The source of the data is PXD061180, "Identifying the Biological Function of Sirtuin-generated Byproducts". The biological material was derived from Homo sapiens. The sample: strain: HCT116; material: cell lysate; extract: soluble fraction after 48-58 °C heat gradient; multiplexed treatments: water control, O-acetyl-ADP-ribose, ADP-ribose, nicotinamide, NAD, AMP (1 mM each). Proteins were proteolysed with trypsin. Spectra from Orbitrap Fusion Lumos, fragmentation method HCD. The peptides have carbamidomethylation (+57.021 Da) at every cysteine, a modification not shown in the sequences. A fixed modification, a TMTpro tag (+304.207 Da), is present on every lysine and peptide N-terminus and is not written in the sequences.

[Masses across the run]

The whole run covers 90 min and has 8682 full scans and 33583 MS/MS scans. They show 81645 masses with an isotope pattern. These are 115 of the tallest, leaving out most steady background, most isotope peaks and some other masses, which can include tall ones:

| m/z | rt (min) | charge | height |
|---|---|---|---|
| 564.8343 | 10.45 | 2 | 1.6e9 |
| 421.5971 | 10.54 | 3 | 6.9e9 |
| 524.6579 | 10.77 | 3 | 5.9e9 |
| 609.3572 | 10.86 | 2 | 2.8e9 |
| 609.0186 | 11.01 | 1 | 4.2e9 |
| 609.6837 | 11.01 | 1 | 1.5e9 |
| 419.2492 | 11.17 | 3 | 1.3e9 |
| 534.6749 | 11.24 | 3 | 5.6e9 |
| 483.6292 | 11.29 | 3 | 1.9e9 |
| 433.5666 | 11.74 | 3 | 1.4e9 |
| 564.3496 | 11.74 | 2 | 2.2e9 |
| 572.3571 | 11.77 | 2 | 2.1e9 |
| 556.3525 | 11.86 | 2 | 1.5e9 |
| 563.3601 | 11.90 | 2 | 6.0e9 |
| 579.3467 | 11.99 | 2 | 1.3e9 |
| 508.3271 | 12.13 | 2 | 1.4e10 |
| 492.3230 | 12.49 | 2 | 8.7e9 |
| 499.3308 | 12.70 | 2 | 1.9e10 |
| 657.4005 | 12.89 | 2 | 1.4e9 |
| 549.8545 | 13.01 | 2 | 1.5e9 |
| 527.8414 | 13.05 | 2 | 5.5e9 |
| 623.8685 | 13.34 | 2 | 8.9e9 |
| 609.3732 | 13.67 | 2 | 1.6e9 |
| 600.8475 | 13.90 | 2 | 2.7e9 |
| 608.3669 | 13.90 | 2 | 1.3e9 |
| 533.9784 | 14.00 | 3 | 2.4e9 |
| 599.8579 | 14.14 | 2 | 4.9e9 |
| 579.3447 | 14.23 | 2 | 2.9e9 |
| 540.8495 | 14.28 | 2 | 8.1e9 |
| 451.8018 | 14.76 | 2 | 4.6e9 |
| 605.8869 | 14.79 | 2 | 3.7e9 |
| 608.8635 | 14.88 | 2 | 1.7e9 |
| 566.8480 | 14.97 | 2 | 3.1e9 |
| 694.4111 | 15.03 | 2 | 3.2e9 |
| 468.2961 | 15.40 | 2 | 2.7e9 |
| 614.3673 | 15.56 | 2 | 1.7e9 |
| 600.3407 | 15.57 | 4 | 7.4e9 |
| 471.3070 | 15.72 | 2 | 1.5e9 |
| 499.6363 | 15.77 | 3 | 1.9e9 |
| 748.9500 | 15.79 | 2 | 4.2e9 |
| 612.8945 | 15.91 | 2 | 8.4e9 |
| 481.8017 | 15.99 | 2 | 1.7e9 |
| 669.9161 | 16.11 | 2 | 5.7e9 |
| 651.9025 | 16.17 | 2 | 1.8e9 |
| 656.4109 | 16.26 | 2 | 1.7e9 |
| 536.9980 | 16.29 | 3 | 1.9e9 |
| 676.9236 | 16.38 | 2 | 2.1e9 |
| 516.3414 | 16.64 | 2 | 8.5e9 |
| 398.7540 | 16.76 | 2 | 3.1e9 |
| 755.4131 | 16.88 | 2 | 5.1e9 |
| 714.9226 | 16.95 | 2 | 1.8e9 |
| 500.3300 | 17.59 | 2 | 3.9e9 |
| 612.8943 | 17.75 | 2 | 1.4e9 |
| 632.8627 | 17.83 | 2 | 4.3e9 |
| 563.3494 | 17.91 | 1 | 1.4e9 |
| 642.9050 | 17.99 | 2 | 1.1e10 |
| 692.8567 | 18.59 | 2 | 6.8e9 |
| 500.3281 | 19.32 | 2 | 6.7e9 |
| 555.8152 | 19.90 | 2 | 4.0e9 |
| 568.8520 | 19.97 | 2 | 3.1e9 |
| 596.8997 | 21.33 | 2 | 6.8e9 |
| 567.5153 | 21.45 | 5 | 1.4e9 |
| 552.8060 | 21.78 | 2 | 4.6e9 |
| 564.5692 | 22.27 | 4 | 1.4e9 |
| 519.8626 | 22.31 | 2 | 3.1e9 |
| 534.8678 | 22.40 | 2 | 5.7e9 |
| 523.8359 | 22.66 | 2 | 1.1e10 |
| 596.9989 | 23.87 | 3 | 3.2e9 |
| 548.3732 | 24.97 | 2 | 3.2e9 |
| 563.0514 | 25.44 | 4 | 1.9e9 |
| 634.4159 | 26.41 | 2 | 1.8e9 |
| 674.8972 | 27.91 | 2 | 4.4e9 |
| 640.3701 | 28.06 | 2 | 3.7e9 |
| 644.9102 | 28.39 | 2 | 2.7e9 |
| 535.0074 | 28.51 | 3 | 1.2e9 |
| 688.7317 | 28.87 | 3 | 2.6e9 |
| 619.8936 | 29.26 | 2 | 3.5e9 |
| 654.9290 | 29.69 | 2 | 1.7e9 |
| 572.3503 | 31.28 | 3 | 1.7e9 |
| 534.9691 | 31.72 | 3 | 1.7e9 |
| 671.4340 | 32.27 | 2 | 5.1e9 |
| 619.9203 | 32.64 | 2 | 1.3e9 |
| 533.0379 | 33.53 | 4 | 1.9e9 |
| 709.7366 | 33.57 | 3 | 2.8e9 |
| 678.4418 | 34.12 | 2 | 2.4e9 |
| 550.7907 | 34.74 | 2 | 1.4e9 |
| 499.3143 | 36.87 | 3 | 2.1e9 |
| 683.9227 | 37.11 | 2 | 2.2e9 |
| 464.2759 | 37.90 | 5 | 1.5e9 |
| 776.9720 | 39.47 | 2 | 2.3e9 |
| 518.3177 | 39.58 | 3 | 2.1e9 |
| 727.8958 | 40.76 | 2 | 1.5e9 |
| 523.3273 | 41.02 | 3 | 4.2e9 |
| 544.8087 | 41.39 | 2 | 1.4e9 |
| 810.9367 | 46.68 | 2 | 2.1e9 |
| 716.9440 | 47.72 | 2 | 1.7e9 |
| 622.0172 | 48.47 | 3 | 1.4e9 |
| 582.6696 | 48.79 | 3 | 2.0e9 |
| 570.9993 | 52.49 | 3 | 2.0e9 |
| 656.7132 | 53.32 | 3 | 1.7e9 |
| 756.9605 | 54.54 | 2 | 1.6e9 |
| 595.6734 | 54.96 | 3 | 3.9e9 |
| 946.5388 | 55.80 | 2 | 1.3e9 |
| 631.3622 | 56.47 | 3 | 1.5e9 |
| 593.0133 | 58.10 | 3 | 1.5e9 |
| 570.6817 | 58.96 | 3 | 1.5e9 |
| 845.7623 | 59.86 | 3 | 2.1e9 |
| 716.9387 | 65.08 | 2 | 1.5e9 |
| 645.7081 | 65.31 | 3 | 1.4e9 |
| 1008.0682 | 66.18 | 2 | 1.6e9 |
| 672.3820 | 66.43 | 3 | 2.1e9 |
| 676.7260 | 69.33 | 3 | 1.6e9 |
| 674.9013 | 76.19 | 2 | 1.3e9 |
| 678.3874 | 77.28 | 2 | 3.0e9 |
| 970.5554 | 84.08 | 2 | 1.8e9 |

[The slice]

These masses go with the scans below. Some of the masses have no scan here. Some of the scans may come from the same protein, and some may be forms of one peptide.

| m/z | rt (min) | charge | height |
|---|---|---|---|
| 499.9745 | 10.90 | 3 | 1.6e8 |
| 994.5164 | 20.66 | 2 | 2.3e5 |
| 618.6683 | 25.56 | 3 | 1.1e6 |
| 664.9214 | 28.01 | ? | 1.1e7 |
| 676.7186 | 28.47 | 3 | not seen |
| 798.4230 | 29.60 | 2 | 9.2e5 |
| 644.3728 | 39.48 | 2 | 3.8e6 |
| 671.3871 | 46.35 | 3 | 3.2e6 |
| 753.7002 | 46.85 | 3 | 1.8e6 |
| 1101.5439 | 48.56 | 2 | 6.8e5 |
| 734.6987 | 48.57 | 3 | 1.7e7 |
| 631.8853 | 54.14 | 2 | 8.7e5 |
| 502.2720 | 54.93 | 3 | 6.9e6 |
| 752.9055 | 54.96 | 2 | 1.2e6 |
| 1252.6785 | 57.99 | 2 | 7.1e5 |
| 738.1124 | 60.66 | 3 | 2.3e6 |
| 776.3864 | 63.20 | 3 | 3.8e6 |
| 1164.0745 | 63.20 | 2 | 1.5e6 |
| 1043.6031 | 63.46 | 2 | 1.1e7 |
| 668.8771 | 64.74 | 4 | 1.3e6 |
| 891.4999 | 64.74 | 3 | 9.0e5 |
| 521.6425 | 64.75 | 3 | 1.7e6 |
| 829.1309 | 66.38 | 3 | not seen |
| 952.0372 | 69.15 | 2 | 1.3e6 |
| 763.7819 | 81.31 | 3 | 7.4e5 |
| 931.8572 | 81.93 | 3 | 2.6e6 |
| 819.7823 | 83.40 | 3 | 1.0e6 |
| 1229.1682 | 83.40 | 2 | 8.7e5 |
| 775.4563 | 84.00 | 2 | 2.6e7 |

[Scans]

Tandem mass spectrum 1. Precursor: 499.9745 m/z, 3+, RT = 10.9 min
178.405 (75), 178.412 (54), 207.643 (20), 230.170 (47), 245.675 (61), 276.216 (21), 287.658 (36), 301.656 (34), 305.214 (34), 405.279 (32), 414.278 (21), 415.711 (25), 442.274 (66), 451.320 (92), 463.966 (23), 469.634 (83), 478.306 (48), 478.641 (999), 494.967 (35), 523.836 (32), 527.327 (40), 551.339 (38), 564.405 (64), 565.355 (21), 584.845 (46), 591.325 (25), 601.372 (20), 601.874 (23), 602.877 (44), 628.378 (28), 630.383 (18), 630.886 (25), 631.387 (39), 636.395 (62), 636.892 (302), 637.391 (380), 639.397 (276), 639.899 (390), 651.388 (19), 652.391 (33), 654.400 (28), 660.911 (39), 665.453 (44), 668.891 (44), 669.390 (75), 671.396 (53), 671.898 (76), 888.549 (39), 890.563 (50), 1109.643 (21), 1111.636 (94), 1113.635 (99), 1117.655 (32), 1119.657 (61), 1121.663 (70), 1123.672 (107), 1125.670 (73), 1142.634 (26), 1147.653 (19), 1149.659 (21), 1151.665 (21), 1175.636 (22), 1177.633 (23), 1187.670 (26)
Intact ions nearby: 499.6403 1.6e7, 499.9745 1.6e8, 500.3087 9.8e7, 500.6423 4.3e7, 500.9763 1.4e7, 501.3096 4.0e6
Peptide candidates:
1. M[+15.9949]RPQTLK - good
Assignments: prec-CH4SO+++ (478.641); y1 (451.320); y2 (564.405); y5 (890.563); y3 (665.453); intact tag (305.214); y6++ (523.836); b2-NH3 (591.325)

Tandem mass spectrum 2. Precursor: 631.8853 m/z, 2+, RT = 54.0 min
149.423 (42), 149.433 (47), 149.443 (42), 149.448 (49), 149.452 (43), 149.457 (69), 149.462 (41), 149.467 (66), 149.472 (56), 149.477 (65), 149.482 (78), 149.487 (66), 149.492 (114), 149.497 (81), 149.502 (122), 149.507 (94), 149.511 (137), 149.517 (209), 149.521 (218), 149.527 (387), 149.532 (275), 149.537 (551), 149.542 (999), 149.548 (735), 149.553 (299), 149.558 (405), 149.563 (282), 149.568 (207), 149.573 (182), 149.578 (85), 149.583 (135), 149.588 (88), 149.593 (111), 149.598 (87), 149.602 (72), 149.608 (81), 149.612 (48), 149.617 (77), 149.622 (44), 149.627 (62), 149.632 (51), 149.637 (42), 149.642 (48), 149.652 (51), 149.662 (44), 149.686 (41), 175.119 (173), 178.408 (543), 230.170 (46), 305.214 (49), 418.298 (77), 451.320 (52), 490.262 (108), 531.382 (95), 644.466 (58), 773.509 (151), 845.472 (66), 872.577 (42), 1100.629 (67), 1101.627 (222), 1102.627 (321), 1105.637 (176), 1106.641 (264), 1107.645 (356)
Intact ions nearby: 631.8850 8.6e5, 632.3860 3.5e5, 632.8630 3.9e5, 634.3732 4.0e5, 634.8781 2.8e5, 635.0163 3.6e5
Peptide candidates:
1. LLLEVSER - good
Assignments: y1 (175.119); b4 (773.509); y4 (490.262); b2 (531.382); b1 (418.298); y7 (845.472); b3 (644.466); intact tag (305.214); b5 (872.577)

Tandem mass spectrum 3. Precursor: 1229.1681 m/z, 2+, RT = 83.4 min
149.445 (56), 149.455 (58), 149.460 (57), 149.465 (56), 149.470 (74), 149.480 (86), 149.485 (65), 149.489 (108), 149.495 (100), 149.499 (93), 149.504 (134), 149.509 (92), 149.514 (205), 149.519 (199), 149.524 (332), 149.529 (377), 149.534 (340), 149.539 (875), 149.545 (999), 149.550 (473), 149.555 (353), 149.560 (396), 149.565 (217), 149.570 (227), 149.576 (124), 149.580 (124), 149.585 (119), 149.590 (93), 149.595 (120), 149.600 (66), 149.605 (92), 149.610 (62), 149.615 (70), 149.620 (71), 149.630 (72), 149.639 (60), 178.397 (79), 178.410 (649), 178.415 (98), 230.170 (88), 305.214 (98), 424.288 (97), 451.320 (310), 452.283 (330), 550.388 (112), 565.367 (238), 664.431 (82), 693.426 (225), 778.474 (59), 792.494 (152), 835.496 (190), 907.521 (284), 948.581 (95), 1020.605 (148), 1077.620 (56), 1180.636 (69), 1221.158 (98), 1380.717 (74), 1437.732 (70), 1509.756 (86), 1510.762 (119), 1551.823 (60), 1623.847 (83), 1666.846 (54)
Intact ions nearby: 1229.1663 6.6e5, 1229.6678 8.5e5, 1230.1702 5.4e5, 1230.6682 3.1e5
Peptide candidates:
1. FIQVDICAEELGNNVK - firm
Assignments: b1 (452.283); y1 (451.320); b5 (907.521); b2 (565.367); b3 (693.426); y5 (835.496); b4 (792.494); b6 (1020.605); b10 M+1 (1510.762); y2 (550.388); intact tag (305.214); a1 (424.288); y6 (948.581); b10 (1509.756); y3 (664.431); b9 (1380.717); y10 (1437.732); b7 (1180.636); y4 (778.474); y7 (1077.620)

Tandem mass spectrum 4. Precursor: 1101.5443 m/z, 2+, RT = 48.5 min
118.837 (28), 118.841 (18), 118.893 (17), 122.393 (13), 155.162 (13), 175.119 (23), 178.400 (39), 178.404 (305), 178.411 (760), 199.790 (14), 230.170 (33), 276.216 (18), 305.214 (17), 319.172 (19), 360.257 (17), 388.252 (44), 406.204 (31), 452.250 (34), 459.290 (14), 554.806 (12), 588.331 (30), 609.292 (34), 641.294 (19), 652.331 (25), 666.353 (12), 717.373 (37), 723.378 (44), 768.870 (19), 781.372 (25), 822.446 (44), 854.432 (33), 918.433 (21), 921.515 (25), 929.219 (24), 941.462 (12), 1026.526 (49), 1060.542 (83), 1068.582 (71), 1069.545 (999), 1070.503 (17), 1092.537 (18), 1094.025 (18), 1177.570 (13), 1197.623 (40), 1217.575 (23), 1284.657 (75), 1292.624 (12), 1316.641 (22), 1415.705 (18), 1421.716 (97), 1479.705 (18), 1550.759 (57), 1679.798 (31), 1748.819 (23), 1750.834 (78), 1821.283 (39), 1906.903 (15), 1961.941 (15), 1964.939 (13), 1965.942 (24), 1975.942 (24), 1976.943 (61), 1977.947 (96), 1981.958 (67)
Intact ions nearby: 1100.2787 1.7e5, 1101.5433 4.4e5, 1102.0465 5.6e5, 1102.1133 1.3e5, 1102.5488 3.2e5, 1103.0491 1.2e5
Peptide candidates:
1. M[+15.9949]AEEHSEFVVGFISGSR - firm
Assignments: prec-CH4SO++ (1069.545); y13 (1421.716); y16 (1750.834); y12 (1284.657); y10 (1068.582); y14 (1550.759); y8 (822.446); y7 (723.378); y11 (1197.623); b4-CH4SO (717.373); b1 (452.250); b5-CH4SO (854.432); y4 (406.204); y15 (1679.798); b3-CH4SO (588.331); y9 (921.515); b3 (652.331); b4 (781.372); b8-CH4SO (1217.575); y1 (175.119); b9-CH4SO (1316.641); b5 (918.433); b8++ (641.294); b11++ (768.870); y3 (319.172); b10 (1479.705); prec-H2O++ (1092.537); b10-CH4SO (1415.705); intact tag (305.214); b7-CH4SO (1070.503); b2-CH4SO (459.290); b6-CH4SO (941.462); y6 (666.353)

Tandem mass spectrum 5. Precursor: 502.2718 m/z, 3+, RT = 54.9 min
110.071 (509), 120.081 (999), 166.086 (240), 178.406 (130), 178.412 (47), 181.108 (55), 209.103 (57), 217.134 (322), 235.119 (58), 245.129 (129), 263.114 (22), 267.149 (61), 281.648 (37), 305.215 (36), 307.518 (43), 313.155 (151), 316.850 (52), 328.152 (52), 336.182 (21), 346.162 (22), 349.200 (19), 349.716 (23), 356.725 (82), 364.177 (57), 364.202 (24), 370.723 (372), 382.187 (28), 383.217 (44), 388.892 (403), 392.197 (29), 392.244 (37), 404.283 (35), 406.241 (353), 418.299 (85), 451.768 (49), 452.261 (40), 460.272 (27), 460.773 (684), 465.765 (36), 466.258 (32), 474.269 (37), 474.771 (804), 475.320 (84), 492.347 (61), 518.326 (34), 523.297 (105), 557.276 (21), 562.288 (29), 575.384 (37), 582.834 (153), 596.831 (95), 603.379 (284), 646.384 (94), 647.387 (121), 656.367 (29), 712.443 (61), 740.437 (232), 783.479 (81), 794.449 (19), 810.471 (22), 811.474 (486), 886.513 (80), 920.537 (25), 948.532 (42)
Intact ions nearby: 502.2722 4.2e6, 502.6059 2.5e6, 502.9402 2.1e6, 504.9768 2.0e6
Peptide candidates:
1. LGQHAHPFFF - firm
Assignments: Imm-F (120.081); b6++ (474.771); Imm-H (110.071); b5 (811.474); b4++ (370.723); b5++ (406.241); int(PF-CO) (217.134); b3 (603.379); y1 (166.086); b4 (740.437); y2 (313.155); int(PF) (245.129); b7++ (523.297); b8++ (596.831); b1 (418.299); b2 (475.320); a5 (783.479); a4 (712.443); int(HP) (235.119); int(HA) (209.103); int(HA-CO) (181.108); b6 (948.532); a3 (575.384); intact tag (305.215); b6-H2O++ (465.765); b6-NH3++ (466.258); int(PFF) (392.197); int(HPF) (382.187); a6 (920.537); int(HAH) (346.162); y4 (557.276); b5-NH3 (794.449)

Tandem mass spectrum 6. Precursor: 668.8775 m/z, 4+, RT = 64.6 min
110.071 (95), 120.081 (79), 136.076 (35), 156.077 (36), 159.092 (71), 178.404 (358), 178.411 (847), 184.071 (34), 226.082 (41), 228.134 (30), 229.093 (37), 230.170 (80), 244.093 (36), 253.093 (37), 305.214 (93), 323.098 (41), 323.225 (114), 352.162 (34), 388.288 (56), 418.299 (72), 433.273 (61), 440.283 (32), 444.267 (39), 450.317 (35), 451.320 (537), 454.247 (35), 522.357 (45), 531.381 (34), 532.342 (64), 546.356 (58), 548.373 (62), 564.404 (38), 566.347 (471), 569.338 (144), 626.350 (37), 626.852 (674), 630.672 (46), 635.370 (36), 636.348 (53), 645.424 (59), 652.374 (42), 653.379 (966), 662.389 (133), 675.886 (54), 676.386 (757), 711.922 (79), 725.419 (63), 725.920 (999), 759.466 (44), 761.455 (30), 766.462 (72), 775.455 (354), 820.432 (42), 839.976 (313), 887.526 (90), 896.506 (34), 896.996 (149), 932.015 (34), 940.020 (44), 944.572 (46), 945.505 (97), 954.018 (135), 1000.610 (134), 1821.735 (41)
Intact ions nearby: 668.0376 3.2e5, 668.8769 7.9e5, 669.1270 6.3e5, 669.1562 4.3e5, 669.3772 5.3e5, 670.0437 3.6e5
Peptide candidates:
1. QLVNQLHDVVVENNLSDK - firm
Assignments: b10++ (725.920); y3 (653.379); b9++ (676.386); b8++ (626.852); y1 (451.320); y2 (566.347); b11++ (775.455); b12++ (839.976); b13++ (896.996); b7++ (569.338); b14++ (954.018); b6 (1000.610); b14-NH3++ (945.505); Imm-H (110.071); intact tag (305.214); b5 (887.526); y4 (766.462); b1 (433.273); b3 (645.424); b2 (546.356); y3-NH3 (636.348); b4 (759.466); int(EN-H2O) (226.082); int(NN) (229.093); int(HD) (253.093); int(EN) (244.093); y3-H2O (635.370); int(HDV) (352.162); int(NL) (228.134)

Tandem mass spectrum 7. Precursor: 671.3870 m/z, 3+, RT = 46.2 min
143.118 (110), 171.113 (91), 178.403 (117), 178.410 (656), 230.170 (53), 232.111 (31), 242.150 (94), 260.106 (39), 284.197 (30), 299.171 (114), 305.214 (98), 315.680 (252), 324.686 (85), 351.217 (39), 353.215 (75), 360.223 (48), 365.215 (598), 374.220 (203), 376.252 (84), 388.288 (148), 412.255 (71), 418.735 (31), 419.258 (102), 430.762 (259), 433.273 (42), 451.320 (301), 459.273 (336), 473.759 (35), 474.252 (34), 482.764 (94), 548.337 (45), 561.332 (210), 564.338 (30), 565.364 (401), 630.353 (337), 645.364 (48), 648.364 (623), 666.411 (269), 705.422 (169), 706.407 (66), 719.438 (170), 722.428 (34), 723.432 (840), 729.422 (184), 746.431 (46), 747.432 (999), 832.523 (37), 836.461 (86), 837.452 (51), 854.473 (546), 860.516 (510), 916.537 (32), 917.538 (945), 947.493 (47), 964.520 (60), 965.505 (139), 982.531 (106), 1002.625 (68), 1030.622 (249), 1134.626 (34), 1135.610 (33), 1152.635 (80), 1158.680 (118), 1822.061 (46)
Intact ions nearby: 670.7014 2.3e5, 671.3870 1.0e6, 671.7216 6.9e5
Peptide candidates:
1. AGQSVIGLQMGTNK - firm
Assignments: b5 (747.432); b7 (917.538); y4 (723.432); b4 (648.364); y5 (854.473); b6 (860.516); y2 (565.364); b4-H2O (630.353); y1 (451.320); y3 (666.411); b8 (1030.622); b3 (561.332); b5-H2O (729.422); a5 (719.438); y4-H2O (705.422); y6-NH3 (965.505); b9 (1158.680); int(GLQ) (299.171); int(IG-CO) (143.118); y6 (982.531); intact tag (305.214); y6-H2O++ (482.764); int(LQ) (242.150); int(IG) (171.113); y5-H2O (836.461); b1 (376.252); y8 (1152.635); y4-H2O++ (353.215); int(IGLQ) (412.255); a8 (1002.625); y4-NH3 (706.407); y6-H2O (964.520); y5-NH3 (837.452); y2-NH3 (548.337); b2 (433.273); int(QM) (260.106); a6 (832.523); y8-H2O (1134.626); y8-NH3 (1135.610); int(QM-CO) (232.111); y5-H2O++ (418.735); int(IGL) (284.197)

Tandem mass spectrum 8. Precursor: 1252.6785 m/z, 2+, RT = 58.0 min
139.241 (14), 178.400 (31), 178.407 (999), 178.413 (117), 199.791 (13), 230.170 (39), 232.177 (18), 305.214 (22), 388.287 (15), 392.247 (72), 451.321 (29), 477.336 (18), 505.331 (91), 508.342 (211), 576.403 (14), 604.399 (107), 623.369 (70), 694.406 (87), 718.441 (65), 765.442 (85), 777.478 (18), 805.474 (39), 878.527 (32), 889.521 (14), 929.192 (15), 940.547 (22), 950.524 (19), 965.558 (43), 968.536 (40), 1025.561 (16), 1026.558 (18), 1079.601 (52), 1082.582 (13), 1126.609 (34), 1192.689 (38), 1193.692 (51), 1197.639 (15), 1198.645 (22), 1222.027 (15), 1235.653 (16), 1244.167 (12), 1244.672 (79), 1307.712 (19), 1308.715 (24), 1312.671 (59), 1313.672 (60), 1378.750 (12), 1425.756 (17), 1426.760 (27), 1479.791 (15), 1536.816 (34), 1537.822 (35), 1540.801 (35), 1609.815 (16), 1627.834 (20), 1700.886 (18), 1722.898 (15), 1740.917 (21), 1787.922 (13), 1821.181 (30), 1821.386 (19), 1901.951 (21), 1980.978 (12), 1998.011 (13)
Peptide candidates:
1. SLVNSYGTADINSLAADGK - firm
Assignments: y2 (508.342); b3 (604.399); b2 (505.331); y4 (694.406); y5 (765.442); b1 (392.247); y3 (623.369); b4 (718.441); b10 M+1 (1313.672); b10 (1312.671); y8 (1079.601); y9 M+1 (1193.692); y7 (965.558); b6 (968.536); b5 (805.474); y9 (1192.689); y13 M+1 (1537.822); y13 (1536.816); b8 (1126.609); y6 (878.527); y1 (451.321); b11 M+1 (1426.760); y10 M+1 (1308.715); intact tag (305.214); a6 (940.547); b9 M+1 (1198.645); y10 (1307.712); b6-H2O (950.524); a5 (777.478); a2 (477.336); b7 M+1 (1026.558); b11 (1425.756); b13-NH3 (1609.815); b7 (1025.561); b9 (1197.639); b14-NH3 (1722.898); y12 (1479.791); a3 (576.403); y11 (1378.750); prec-NH3++ (1244.167)

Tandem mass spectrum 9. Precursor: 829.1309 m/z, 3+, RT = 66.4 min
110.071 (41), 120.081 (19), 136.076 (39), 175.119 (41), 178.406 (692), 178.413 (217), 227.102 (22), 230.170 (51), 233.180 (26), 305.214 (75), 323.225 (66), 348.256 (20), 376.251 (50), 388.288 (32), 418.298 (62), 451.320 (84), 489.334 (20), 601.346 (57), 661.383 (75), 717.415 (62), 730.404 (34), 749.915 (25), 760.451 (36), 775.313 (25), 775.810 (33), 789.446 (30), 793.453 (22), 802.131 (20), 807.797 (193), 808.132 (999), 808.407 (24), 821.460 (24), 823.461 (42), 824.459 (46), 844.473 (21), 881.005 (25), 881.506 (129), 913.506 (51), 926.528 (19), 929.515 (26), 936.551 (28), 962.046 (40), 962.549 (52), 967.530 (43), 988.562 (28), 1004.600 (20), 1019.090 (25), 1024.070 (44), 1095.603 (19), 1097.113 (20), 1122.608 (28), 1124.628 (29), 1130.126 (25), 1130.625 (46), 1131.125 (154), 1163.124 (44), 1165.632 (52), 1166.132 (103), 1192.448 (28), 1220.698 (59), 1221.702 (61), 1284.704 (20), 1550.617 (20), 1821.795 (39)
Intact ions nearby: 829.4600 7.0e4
Peptide candidates:
1. AIGDVVEGRPELTPIAIM[+15.9949]AGR - good
Assignments: prec-CH4SO+++ (807.797); intact tag (305.214); b4 (661.383); y12-CH4SO M+1 (1221.702); y12-CH4SO (1220.698); b9++ (601.346); b16++ M+1 (962.549); b1 (376.251); prec-NH3+++ (823.461); y1 (175.119); b16++ (962.046); b5 (760.451); b7 (988.562); b13++ (821.460); y8 (844.473); y12 (1284.704); b2 (489.334); a1 (348.256); b15++ (926.528)

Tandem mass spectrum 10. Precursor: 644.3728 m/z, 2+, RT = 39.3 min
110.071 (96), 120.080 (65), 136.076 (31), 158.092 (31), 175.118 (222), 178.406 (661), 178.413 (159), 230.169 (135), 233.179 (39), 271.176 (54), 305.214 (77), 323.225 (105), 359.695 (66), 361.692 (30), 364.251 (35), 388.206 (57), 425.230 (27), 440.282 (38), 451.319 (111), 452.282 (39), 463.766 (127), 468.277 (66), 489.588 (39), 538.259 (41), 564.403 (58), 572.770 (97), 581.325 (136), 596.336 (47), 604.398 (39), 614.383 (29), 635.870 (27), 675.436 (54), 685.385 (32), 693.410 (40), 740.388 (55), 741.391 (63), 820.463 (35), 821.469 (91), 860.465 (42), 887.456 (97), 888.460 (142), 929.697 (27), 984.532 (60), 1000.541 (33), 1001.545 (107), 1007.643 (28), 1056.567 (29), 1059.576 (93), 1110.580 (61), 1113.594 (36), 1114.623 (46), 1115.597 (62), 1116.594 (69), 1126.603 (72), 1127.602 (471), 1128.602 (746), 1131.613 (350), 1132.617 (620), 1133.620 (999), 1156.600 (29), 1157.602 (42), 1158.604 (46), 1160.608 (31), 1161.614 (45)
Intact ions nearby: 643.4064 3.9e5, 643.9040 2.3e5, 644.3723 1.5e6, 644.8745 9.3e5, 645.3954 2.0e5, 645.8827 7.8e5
Peptide candidates:
1. YQGSFILR - good
Assignments: y1 (175.118); b5 (887.456); intact tag (305.214); b1 (468.277); Imm-F (120.080); b4 (740.388); y2-NH3 (271.176); b2 (596.336); a1 (440.282); y7 (820.463); b6 (1000.541); y1-NH3 (158.092); Imm-Y (136.076)

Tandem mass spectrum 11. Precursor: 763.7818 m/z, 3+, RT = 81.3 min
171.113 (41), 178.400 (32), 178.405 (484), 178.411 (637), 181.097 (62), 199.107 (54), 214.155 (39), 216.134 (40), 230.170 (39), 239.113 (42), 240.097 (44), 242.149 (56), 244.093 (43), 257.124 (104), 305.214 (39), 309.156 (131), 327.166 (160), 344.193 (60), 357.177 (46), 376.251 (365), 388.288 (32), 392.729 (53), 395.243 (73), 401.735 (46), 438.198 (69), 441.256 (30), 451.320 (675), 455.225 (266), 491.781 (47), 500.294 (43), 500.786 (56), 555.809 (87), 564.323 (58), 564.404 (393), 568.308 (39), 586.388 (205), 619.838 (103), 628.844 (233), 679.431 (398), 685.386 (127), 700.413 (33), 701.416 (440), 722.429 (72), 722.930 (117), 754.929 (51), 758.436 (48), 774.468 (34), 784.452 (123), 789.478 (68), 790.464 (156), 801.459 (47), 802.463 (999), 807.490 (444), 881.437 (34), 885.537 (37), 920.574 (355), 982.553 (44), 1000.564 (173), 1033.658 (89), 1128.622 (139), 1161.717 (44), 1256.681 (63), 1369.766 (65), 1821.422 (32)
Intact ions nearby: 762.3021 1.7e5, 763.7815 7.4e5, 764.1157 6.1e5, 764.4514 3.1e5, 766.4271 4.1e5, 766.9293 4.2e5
Peptide candidates:
1. APIDTPTQQLIQDIK - firm
Assignments: b5 (802.463); y1 (451.320); y4 (807.490); b4 (701.416); y3 (679.431); y2 (564.404); b1 (376.251); y5 (920.574); int(PTQQ) (455.225); b3 (586.388); b7 (1000.564); int(PTQ) (327.166); y4-NH3 (790.464); b8 (1128.622); int(PTQ-H2O) (309.156); b5-H2O (784.452); int(QQ) (257.124); y6 (1033.658); y4-H2O++ (395.243); y4-H2O (789.478); b10 (1369.766); b9 (1256.681); int(TP-H2O) (181.097); int(QL) (242.149); int(TP) (199.107); int(IQD) (357.177); b7-H2O (982.553); y7 (1161.717); int(QD) (244.093); int(TP-CO) (171.113); intact tag (305.214); int(PTQQL) (568.308); int(QL-CO) (214.155); a5 (774.468)

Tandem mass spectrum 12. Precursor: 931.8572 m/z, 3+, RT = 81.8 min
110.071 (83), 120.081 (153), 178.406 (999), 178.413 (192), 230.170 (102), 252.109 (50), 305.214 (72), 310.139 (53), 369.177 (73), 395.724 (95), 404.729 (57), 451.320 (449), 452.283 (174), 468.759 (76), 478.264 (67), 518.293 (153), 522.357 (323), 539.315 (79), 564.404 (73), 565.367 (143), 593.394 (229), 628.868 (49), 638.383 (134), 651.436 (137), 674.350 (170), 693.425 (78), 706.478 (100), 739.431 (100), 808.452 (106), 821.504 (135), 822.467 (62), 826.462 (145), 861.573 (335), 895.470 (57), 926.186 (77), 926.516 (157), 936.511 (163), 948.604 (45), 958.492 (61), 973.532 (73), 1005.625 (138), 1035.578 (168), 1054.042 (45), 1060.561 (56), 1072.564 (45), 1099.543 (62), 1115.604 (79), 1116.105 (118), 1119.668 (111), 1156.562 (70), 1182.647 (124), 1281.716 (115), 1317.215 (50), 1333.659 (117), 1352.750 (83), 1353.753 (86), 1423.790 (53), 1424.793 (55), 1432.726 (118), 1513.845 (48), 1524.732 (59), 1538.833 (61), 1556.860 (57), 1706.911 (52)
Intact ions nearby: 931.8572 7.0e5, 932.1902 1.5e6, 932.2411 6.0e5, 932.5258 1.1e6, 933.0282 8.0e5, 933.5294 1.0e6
Peptide candidates:
1. FIQENVFVAANHNGSPLSIK - firm
Assignments: y1 (451.320); y5 (861.573); b1 (452.283); b6 (1035.578); b5 (936.511); prec-NH3+++ M+1 (926.516); Imm-F (120.081); b2 (565.367); y7 (1005.625); y3 (651.436); b7 (1182.647); b8 (1281.716); y8 (1119.668); y10-NH3 (1353.753); Imm-H (110.071); b9 (1352.750); b3 (693.425); prec-NH3+++ (926.186); y2 (564.404); intact tag (305.214); b4 (822.467); b15-NH3++ (958.492); y11-NH3 (1424.793); b10 (1423.790); y9++ (628.868); y6 (948.604)

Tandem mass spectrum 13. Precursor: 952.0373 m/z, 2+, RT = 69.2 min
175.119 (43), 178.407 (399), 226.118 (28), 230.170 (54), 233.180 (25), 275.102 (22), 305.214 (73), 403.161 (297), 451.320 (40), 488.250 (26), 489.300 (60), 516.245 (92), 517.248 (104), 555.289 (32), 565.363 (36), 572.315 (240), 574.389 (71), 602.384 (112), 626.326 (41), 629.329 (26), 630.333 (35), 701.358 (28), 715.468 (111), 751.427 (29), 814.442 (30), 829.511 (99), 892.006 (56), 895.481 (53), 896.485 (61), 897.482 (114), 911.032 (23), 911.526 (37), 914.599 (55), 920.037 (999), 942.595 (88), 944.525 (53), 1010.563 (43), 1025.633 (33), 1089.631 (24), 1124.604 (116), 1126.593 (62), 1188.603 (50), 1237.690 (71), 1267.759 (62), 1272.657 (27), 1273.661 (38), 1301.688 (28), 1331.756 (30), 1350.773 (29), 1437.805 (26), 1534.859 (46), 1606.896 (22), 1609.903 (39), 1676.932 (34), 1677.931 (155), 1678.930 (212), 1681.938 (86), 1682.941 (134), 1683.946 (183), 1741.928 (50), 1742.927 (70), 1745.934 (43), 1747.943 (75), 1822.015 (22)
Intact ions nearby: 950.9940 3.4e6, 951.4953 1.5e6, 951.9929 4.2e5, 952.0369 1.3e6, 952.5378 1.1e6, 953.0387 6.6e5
Peptide candidates:
1. PSLINIM[+15.9949]IEPQATR - firm
Assignments: prec-CH4SO++ (920.037); y5 (572.315); y10-CH4SO (1124.604); y8-CH4SO (897.482); b3 (602.384); b4 (715.468); b5 (829.511); b6 (942.595); intact tag (305.214); a3 (574.389); y11-CH4SO (1237.690); b9-CH4SO (1267.759); b2 (489.300); a6 (914.599); y10 (1188.603); y9-CH4SO (1010.563); y1 (175.119); b12-H2O (1609.903); b7-CH4SO (1025.633); y5-NH3 (555.289); b9 (1331.756); y7 (814.442); y12-CH4SO (1350.773); y11 (1301.688); y6 (701.358); y13-CH4SO (1437.805); b7 (1089.631)

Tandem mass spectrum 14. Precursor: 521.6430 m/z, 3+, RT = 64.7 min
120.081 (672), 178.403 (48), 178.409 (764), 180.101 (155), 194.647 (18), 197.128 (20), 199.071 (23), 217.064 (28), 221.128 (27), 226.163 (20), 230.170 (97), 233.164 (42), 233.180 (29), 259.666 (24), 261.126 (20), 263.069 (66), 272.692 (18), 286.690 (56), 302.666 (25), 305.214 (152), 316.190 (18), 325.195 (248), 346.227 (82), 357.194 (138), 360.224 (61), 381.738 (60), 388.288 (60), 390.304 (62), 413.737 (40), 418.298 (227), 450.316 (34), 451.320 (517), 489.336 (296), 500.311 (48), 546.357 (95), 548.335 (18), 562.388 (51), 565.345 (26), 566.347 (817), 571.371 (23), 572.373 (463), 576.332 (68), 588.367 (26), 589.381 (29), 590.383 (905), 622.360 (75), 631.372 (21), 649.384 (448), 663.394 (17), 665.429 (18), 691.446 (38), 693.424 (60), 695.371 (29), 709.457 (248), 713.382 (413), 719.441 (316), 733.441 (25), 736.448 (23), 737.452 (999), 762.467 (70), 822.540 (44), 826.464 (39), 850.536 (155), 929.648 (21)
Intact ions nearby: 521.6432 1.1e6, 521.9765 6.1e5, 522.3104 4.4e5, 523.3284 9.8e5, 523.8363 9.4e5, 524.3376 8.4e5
Peptide candidates:
1. LATFIM[+15.9949]DK - firm
Assignments: b4 (737.452); b3 (590.383); y2 (566.347); Imm-F (120.081); y1 (451.320); b3-H2O (572.373); y3-CH4SO (649.384); y3 (713.382); b4-H2O (719.441); b2 (489.336); y3-CH4SO++ (325.195); a4 (709.457); b1 (418.298); b5 (850.536); intact tag (305.214); y3++ (357.194); y4-CH4SO (762.467); int(M[+15.9949]D) (263.069); a1 (390.304); y4-CH4SO++ (381.738); a3 (562.388); prec-CH4SO+++ (500.311); a5 (822.540); y4++ (413.737); y4 (826.464); y3-H2O (695.371); int(IM[+15.9949]) (261.126); y1++ (226.163); y2-H2O (548.335)

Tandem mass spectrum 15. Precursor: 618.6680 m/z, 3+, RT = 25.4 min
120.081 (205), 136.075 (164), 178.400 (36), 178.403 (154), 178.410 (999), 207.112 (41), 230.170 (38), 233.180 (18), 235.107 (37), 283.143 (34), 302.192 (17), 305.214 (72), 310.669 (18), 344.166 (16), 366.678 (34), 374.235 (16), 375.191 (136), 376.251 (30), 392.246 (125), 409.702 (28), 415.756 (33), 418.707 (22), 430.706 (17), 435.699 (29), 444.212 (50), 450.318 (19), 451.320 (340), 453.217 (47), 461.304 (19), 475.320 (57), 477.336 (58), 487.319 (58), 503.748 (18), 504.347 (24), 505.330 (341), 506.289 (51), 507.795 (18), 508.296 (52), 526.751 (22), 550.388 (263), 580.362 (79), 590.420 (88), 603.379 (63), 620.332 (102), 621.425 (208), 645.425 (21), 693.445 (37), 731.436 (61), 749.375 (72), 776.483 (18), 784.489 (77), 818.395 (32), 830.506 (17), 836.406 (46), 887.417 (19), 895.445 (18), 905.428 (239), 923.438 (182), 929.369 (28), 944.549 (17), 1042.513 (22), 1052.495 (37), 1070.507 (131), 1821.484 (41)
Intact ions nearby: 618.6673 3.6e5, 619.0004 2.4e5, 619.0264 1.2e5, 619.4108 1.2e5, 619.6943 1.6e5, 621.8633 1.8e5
Peptide candidates:
1. SNNESSFYAVK - firm
Assignments: y1 (451.320); y2 (550.388); b6-H2O (905.428); y3 (621.425); Imm-F (120.081); b6 (923.438); Imm-Y (136.075); b7 (1070.507); b1 (392.246); b3 (620.332); y4 (784.489); b4 (749.375); intact tag (305.214); b2 (506.289); b5 (836.406); int(SF-CO) (207.112); b7-H2O (1052.495); int(SF) (235.107); b5-H2O (818.395); a7 (1042.513); a6 (895.445)

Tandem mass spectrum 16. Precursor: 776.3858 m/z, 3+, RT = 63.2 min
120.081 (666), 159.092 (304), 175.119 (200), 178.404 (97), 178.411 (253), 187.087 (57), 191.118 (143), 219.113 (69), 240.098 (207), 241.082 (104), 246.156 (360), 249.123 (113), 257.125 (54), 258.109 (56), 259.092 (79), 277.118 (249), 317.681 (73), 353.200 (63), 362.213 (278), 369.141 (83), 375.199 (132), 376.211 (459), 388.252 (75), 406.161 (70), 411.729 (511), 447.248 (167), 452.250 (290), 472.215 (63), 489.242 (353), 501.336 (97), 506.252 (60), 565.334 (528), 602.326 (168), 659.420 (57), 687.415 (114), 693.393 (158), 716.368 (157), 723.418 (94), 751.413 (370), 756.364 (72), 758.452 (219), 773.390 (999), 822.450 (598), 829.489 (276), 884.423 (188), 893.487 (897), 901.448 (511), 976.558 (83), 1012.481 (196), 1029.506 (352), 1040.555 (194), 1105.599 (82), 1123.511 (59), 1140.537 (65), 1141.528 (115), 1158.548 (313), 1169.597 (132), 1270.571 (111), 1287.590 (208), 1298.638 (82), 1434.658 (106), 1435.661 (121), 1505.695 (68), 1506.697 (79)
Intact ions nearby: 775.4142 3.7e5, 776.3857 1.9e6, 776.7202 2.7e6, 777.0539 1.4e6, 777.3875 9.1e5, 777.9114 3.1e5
Peptide candidates:
1. M[+15.9949]LWAAFEEQQGNINEAR - firm
Assignments: y7 (773.390); b5 (893.487); Imm-F (120.081); b4 (822.450); b2 (565.334); y8 (901.448); b3 (751.413); y2 (246.156); y4 (489.242); y9 (1029.506); y10 (1158.548); Imm-W (159.092); b1 (452.250); b5-CH4SO (829.489); int(FE) (277.118); b4-CH4SO (758.452); y11 (1287.590); int(EQ-H2O) (240.098); y1 (175.119); y9-NH3 (1012.481); b6 (1040.555); y8-NH3 (884.423); y5 (602.326); y6 (716.368); int(AF-CO) (191.118); y3 (375.199); b7 (1169.597); y12 M+1 (1435.661); y10-NH3 (1141.528); b3-CH4SO (687.415); int(FE-CO) (249.123); y11-NH3 (1270.571); y12 (1434.658); int(EE-H2O) (241.082); b2-CH4SO (501.336); a3 (723.418); b6-CH4SO (976.558); b7-CH4SO (1105.599); b8 (1298.638); y13 M+1 (1506.697); int(EE) (259.092); y7-NH3 (756.364); int(FEE) (406.161); int(AF) (219.113); y13 (1505.695); y10-H2O (1140.537); y4-NH3 (472.215); y9-H2O++ (506.252); int(EQ) (258.109); int(QQ) (257.125)

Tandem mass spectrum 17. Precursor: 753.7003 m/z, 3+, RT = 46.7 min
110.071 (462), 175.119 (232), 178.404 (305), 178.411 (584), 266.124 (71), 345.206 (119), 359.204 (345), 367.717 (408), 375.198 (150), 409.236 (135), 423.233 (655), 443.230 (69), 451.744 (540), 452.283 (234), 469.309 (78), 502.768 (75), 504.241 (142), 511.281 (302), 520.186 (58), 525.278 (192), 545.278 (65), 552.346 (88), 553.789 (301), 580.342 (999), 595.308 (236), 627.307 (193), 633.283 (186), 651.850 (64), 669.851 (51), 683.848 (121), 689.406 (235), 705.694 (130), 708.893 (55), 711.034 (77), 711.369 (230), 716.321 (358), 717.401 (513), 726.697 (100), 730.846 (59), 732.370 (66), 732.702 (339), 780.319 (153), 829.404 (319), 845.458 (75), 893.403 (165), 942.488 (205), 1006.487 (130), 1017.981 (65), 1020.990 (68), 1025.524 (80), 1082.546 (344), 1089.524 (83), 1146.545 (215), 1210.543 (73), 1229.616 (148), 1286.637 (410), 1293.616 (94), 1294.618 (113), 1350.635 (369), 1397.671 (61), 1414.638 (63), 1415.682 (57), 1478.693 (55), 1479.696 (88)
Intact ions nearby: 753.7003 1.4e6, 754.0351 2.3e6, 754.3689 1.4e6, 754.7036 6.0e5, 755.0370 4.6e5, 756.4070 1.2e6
Peptide candidates:
1. FQHQGFGM[+15.9949]LLM[+15.9949]EEAER - firm
Assignments: b2 (580.342); b4++ (423.233); b5++ (451.744); b3 (717.401); Imm-H (110.071); y12-CH4SO (1350.635); y6-CH4SO (716.321); b3++ (359.204); y7-CH4SO (829.404); b7++ (553.789); a3 (689.406); b1 (452.283); y1 (175.119); y10-CH4SO (1146.545); y8-CH4SO (942.488); b8++ (627.307); b6++ (525.278); y5 (633.283); y7 (893.403); y6 (780.319); y3 (375.198); y4 (504.241); y8 (1006.487); b9++ (683.848); y11-CH4SO M+1 (1294.618); y11-CH4SO (1293.616); y13-CH4SO M+1 (1479.696); a2 (552.346); y9-CH4SO (1089.524); b4 (845.458); y10 (1210.543); int(QH) (266.124); b5-NH3++ (443.230); prec-CH4SO+++ (732.370); b7-NH3++ (545.278); y12 (1414.638); y13-CH4SO (1478.693)

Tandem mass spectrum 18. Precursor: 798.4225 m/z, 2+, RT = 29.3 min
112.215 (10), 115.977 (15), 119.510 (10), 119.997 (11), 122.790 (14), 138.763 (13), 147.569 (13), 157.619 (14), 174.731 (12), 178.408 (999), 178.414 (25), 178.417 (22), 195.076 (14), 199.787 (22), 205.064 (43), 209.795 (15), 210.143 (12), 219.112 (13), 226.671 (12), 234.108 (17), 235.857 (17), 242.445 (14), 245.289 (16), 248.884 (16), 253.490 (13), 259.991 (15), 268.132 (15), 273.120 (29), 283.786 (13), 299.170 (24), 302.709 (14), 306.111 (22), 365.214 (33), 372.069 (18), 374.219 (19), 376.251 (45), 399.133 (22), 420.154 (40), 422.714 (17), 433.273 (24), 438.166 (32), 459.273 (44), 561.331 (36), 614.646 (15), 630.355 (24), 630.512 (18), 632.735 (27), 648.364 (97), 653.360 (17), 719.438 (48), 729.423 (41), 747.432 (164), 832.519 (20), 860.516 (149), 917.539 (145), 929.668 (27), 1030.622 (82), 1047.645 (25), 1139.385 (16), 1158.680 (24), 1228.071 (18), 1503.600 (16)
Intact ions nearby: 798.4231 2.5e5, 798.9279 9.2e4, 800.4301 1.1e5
Compared with scan 7, the neutral mass is about 416.31 Da lighter. Shared peaks include that scan's b2, b3, b4, b5, b6, b7, b8 and b9. Shifted by that mass: scan 7's y5 to 438.166 (y4 here).
Peptide candidates:
1. AGQSVIGLQM[+15.9949]GTN - firm
Assignments: b5 (747.432); b6 (860.516); b7 (917.539); b4 (648.364); b8 (1030.622); a5 (719.438); b1 (376.251); b5-H2O (729.423); y4-H2O (420.154); b3 (561.331); y4 (438.166); y3-H2O (273.120); b2 (433.273); b9 (1158.680); int(GLQ) (299.170); b4-H2O (630.355); int(M[+15.9949]GT) (306.111); a6 (832.519); y2 (234.108)

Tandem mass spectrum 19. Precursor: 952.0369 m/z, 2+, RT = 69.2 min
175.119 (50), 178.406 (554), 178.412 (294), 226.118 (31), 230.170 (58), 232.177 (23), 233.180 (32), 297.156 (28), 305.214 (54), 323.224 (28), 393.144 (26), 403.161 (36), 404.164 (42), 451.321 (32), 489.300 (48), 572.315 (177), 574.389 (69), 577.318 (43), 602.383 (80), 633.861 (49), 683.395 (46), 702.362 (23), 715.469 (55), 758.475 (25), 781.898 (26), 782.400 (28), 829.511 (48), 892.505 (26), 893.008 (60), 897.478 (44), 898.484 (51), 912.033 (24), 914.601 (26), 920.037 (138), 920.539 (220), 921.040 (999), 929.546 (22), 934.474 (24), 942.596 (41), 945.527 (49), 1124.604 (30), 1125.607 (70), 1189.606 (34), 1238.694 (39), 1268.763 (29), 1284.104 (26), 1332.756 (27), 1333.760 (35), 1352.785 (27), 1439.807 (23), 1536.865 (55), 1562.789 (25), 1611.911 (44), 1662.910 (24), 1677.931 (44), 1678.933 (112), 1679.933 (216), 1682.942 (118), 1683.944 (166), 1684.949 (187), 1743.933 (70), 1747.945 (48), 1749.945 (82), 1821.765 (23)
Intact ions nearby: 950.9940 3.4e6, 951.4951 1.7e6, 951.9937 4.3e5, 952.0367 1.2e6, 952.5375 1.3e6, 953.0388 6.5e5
Same precursor as scan 13 and at about the same time. Shared peaks include that scan's b2, b3, b4, b5, b6, y1 and y5.
Peptide candidates:
1. PSLINIM[+15.9949]IEPQATR - fair
Assignments: prec-CH4SO++ M+1 (920.539); y5 (572.315); prec-CH4SO++ (920.037); b3 (602.383); a3 (574.389); b4 (715.469); intact tag (305.214); y1 (175.119); b5 (829.511); b2 (489.300); y8-CH4SO (897.478); b6 (942.596); y10-CH4SO (1124.604); a6 (914.601)

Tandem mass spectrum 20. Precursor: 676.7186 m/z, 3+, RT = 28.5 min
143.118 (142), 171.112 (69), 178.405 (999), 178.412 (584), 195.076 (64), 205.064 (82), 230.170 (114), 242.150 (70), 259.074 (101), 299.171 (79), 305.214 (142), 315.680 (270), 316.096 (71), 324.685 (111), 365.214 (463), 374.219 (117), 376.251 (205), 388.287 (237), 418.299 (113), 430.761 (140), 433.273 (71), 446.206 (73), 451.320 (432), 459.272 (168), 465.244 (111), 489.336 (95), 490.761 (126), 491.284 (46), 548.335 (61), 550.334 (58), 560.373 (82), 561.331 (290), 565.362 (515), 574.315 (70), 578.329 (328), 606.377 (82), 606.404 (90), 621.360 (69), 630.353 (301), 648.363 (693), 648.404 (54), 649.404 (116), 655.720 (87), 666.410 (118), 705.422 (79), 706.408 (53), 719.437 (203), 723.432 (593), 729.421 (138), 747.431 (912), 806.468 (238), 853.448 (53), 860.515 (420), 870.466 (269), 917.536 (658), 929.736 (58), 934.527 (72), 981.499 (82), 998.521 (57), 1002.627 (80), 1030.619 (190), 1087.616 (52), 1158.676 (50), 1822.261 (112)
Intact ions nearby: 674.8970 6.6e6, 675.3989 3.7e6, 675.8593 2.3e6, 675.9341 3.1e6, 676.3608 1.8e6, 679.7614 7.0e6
Compared with scan 7, this peptide measures about 15.99 Da heavier. Recurring here: scan 7's b6, b7, b8, b9, y1, y2, y3 and y4. Shifted by that mass: that scan's y5 to 870.466, y6 to 998.521.
Peptide candidates:
1. AGQSVIGLQM[+15.9949]GTNK - firm
Assignments: b5 (747.431); b4 (648.363); b7 (917.536); y4 (723.432); y2 (565.362); y1 (451.320); b6 (860.515); b4-H2O (630.353); b3 (561.331); y5 (870.466); y5-CH4SO (806.468); b1 (376.251); a5 (719.437); b8 (1030.619); int(IG-CO) (143.118); intact tag (305.214); b5-H2O (729.421); y6-H2O++ (490.761); y3 (666.410); y6-NH3 (981.499); int(M[+15.9949]G) (205.064); a8 (1002.627); int(GLQ) (299.171); y4-H2O (705.422); int(GLQM[+15.9949]) (446.206); y6-CH4SO (934.527); b2 (433.273); int(LQ) (242.150); int(IG) (171.112); y2-NH3 (548.335); y6 (998.521); y3-H2O (648.404); y4-NH3 (706.408); b9 (1158.676)

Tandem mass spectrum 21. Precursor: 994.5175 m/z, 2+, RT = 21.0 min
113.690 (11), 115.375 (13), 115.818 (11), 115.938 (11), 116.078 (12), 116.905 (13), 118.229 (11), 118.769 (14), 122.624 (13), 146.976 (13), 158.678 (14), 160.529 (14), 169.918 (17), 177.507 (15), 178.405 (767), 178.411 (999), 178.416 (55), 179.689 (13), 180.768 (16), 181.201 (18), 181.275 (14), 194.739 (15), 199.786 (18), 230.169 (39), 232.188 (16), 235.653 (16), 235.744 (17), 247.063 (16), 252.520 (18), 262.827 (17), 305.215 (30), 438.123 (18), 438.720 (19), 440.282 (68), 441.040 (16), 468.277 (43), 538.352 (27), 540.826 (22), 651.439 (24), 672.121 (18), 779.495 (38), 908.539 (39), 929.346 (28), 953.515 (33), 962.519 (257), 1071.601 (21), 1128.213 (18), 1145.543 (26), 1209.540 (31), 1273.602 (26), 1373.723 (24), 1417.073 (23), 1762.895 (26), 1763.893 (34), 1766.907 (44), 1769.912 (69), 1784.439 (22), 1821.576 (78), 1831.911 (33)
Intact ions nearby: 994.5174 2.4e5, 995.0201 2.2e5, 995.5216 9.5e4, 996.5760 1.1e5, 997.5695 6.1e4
Peptide candidates:
1. YM[+15.9949]SNTYEQLSK - good
Assignments: prec-CH4SO++ (962.519); a1 (440.282); b1 (468.277); y5 (908.539); y4 (779.495); b7 (1209.540); intact tag (305.215); y2 (538.352); b8-CH4SO (1273.602); b7-CH4SO (1145.543); y3 (651.439); y9 (1373.723); y6 (1071.601)

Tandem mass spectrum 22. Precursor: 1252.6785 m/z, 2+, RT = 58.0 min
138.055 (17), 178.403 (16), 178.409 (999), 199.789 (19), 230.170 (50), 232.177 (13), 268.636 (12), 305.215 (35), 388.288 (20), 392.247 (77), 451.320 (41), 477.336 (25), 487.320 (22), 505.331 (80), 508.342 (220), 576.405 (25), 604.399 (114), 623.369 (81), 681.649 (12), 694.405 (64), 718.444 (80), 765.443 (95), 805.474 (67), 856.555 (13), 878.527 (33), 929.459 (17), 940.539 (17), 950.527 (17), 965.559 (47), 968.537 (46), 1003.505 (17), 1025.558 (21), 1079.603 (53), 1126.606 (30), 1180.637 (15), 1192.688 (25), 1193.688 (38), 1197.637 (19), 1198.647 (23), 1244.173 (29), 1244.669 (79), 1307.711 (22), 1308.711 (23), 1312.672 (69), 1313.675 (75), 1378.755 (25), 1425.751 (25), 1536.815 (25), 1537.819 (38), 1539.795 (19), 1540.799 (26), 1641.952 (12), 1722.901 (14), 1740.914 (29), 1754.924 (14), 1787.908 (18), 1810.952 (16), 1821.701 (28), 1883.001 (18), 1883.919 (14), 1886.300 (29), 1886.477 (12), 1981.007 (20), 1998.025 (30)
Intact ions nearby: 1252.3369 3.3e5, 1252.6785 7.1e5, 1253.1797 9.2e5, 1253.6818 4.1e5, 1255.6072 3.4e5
Same precursor as scan 8 and at about the same time. Shared peaks include that scan's y5, y6, y7, y8, y9, y10, y11 and y13.
Peptide candidates:
1. SLVNSYGTADINSLAADGK - firm
Assignments: y2 (508.342); b3 (604.399); y5 (765.443); y3 (623.369); b2 (505.331); b4 (718.444); prec-NH3++ M+1 (1244.669); b1 (392.247); b10 M+1 (1313.675); b10 (1312.672); b5 (805.474); y4 (694.405); y8 (1079.603); y7 (965.559); b6 (968.537); y1 (451.320); y13 M+1 (1537.819); intact tag (305.215); y6 (878.527); b8 (1126.606); prec-NH3++ (1244.173); b12 M+1 (1540.799); a2 (477.336); b11 (1425.751); y11 (1378.755); y13 (1536.815); y9 (1192.688); a3 (576.405); y10 M+1 (1308.711); b9 M+1 (1198.647); y10 (1307.711); b2-H2O (487.320); b7 (1025.558); b9 (1197.637); b12 (1539.795); b6-H2O (950.527); a6 (940.539); b15 (1810.952); y16-NH3 (1883.919); b14-NH3 (1722.901)

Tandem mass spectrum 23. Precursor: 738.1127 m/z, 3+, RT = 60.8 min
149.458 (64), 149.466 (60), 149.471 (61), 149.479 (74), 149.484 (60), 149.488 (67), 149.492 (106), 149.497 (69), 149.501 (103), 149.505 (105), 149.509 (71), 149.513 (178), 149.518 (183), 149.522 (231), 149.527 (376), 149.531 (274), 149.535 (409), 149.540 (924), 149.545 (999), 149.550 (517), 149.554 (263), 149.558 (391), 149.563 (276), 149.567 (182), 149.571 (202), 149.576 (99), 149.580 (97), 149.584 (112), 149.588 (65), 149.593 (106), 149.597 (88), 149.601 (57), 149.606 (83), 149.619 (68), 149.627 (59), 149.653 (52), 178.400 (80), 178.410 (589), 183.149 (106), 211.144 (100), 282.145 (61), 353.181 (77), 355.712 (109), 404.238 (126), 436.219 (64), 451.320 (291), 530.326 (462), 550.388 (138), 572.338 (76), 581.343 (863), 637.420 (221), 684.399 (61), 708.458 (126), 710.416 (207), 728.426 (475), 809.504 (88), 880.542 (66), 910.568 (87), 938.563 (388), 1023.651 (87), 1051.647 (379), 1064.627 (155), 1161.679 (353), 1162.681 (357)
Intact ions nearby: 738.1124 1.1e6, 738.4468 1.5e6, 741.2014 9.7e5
Peptide candidates:
1. GPAPTPLLPPSATASVK - firm
Assignments: y9++ (581.343); b5 (728.426); b3 (530.326); b7 (938.563); b8 (1051.647); y9 M+1 (1162.681); y9 (1161.679); y1 (451.320); y3 (637.420); b5-H2O (710.416); y8 (1064.627); y2 (550.388); y4 (708.458); y5 (809.504); a7 (910.568); a8 (1023.651); int(PPSA) (353.181); y9-H2O++ (572.338); y6 (880.542); int(PPS) (282.145)

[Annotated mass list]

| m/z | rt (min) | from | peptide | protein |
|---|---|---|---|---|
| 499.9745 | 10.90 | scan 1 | M[+15.9949]RPQTLK | EPS8L2 |
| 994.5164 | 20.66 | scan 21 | YM[+15.9949]SNTYEQLSK | USP4 |
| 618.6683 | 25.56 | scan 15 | SNNESSFYAVK | PRPF39 |
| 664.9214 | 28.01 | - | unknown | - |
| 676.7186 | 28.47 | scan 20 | AGQSVIGLQM[+15.9949]GTNK | CNN3 |
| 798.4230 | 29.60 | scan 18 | AGQSVIGLQM[+15.9949]GTN | CNN3 |
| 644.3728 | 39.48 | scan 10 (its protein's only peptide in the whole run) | YQGSFILR | EARS2 (rests on one peptide) |
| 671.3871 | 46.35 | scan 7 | AGQSVIGLQMGTNK | CNN3 |
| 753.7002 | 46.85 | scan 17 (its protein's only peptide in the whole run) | FQHQGFGM[+15.9949]LLM[+15.9949]EEAER | ELP3 (rests on one peptide) |
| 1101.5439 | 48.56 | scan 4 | M[+15.9949]AEEHSEFVVGFISGSR | UMPS |
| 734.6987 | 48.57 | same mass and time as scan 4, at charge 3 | M[+15.9949]AEEHSEFVVGFISGSR | UMPS |
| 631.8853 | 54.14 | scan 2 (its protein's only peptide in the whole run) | LLLEVSER | P3H3 (rests on one peptide) |
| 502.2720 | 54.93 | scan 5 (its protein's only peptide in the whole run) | LGQHAHPFFF | ARRB2 (rests on one peptide) |
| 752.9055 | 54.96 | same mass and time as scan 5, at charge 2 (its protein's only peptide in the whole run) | LGQHAHPFFF | ARRB2 (rests on one peptide) |
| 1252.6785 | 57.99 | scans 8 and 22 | SLVNSYGTADINSLAADGK | USP4 |
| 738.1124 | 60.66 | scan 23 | GPAPTPLLPPSATASVK | KHDRBS1 |
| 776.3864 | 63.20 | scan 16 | M[+15.9949]LWAAFEEQQGNINEAR | PRPF39 |
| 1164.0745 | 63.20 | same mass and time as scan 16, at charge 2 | M[+15.9949]LWAAFEEQQGNINEAR | PRPF39 |
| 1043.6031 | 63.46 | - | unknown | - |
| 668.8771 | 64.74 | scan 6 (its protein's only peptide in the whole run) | QLVNQLHDVVVENNLSDK | RFC4 (rests on one peptide) |
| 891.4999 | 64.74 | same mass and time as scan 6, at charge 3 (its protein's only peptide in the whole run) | QLVNQLHDVVVENNLSDK | RFC4 (rests on one peptide) |
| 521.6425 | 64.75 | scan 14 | LATFIM[+15.9949]DK | EPS8L2 |
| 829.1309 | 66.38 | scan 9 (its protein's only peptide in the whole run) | AIGDVVEGRPELTPIAIM[+15.9949]AGR | TXNRD2 (rests on one peptide) |
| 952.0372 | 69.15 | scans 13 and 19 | PSLINIM[+15.9949]IEPQATR | HACL1 |
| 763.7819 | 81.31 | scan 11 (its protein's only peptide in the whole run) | APIDTPTQQLIQDIK | MYO10 (rests on one peptide) |
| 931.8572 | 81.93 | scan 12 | FIQENVFVAANHNGSPLSIK | UMPS |
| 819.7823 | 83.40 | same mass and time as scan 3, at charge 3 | FIQVDICAEELGNNVK | HACL1 |
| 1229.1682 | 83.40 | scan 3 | FIQVDICAEELGNNVK | HACL1 |
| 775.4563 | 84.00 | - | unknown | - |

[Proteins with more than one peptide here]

- Scans 1 and 14: 2 peptides of Epidermal growth factor receptor kinase substrate 8-like protein 2 (EPS8L2, Q9H6S3). These scans cover residues 57-64 and 180-186 of its 715 residues.
- Scans 3 and 13: 2 peptides of 2-hydroxyacyl-CoA lyase 1 (HACL1, Q9UJ83). These scans cover residues 301-316 and 552-565 of its 578 residues. Scan 19 may belong here too.
- Scans 4 and 12: 2 peptides of Uridine 5'-monophosphate synthase (UMPS, P11172). These scans cover residues 200-219 and 389-405 of its 480 residues.
- Scans 7, 18 and 20: 2 peptides of Calponin-3 (CNN3, Q15417). These scans cover residues 159-172 of its 329 residues.
- Scans 8, 21 and 22: 2 peptides of Ubiquitin carboxyl-terminal hydrolase 4 (USP4, Q13107). These scans cover residues 187-197 and 710-728 of its 963 residues.
- Scans 15 and 16: 2 peptides of Pre-mRNA-processing factor 39 (PRPF39, Q86UA1). These scans cover residues 425-441 and 487-497 of its 669 residues.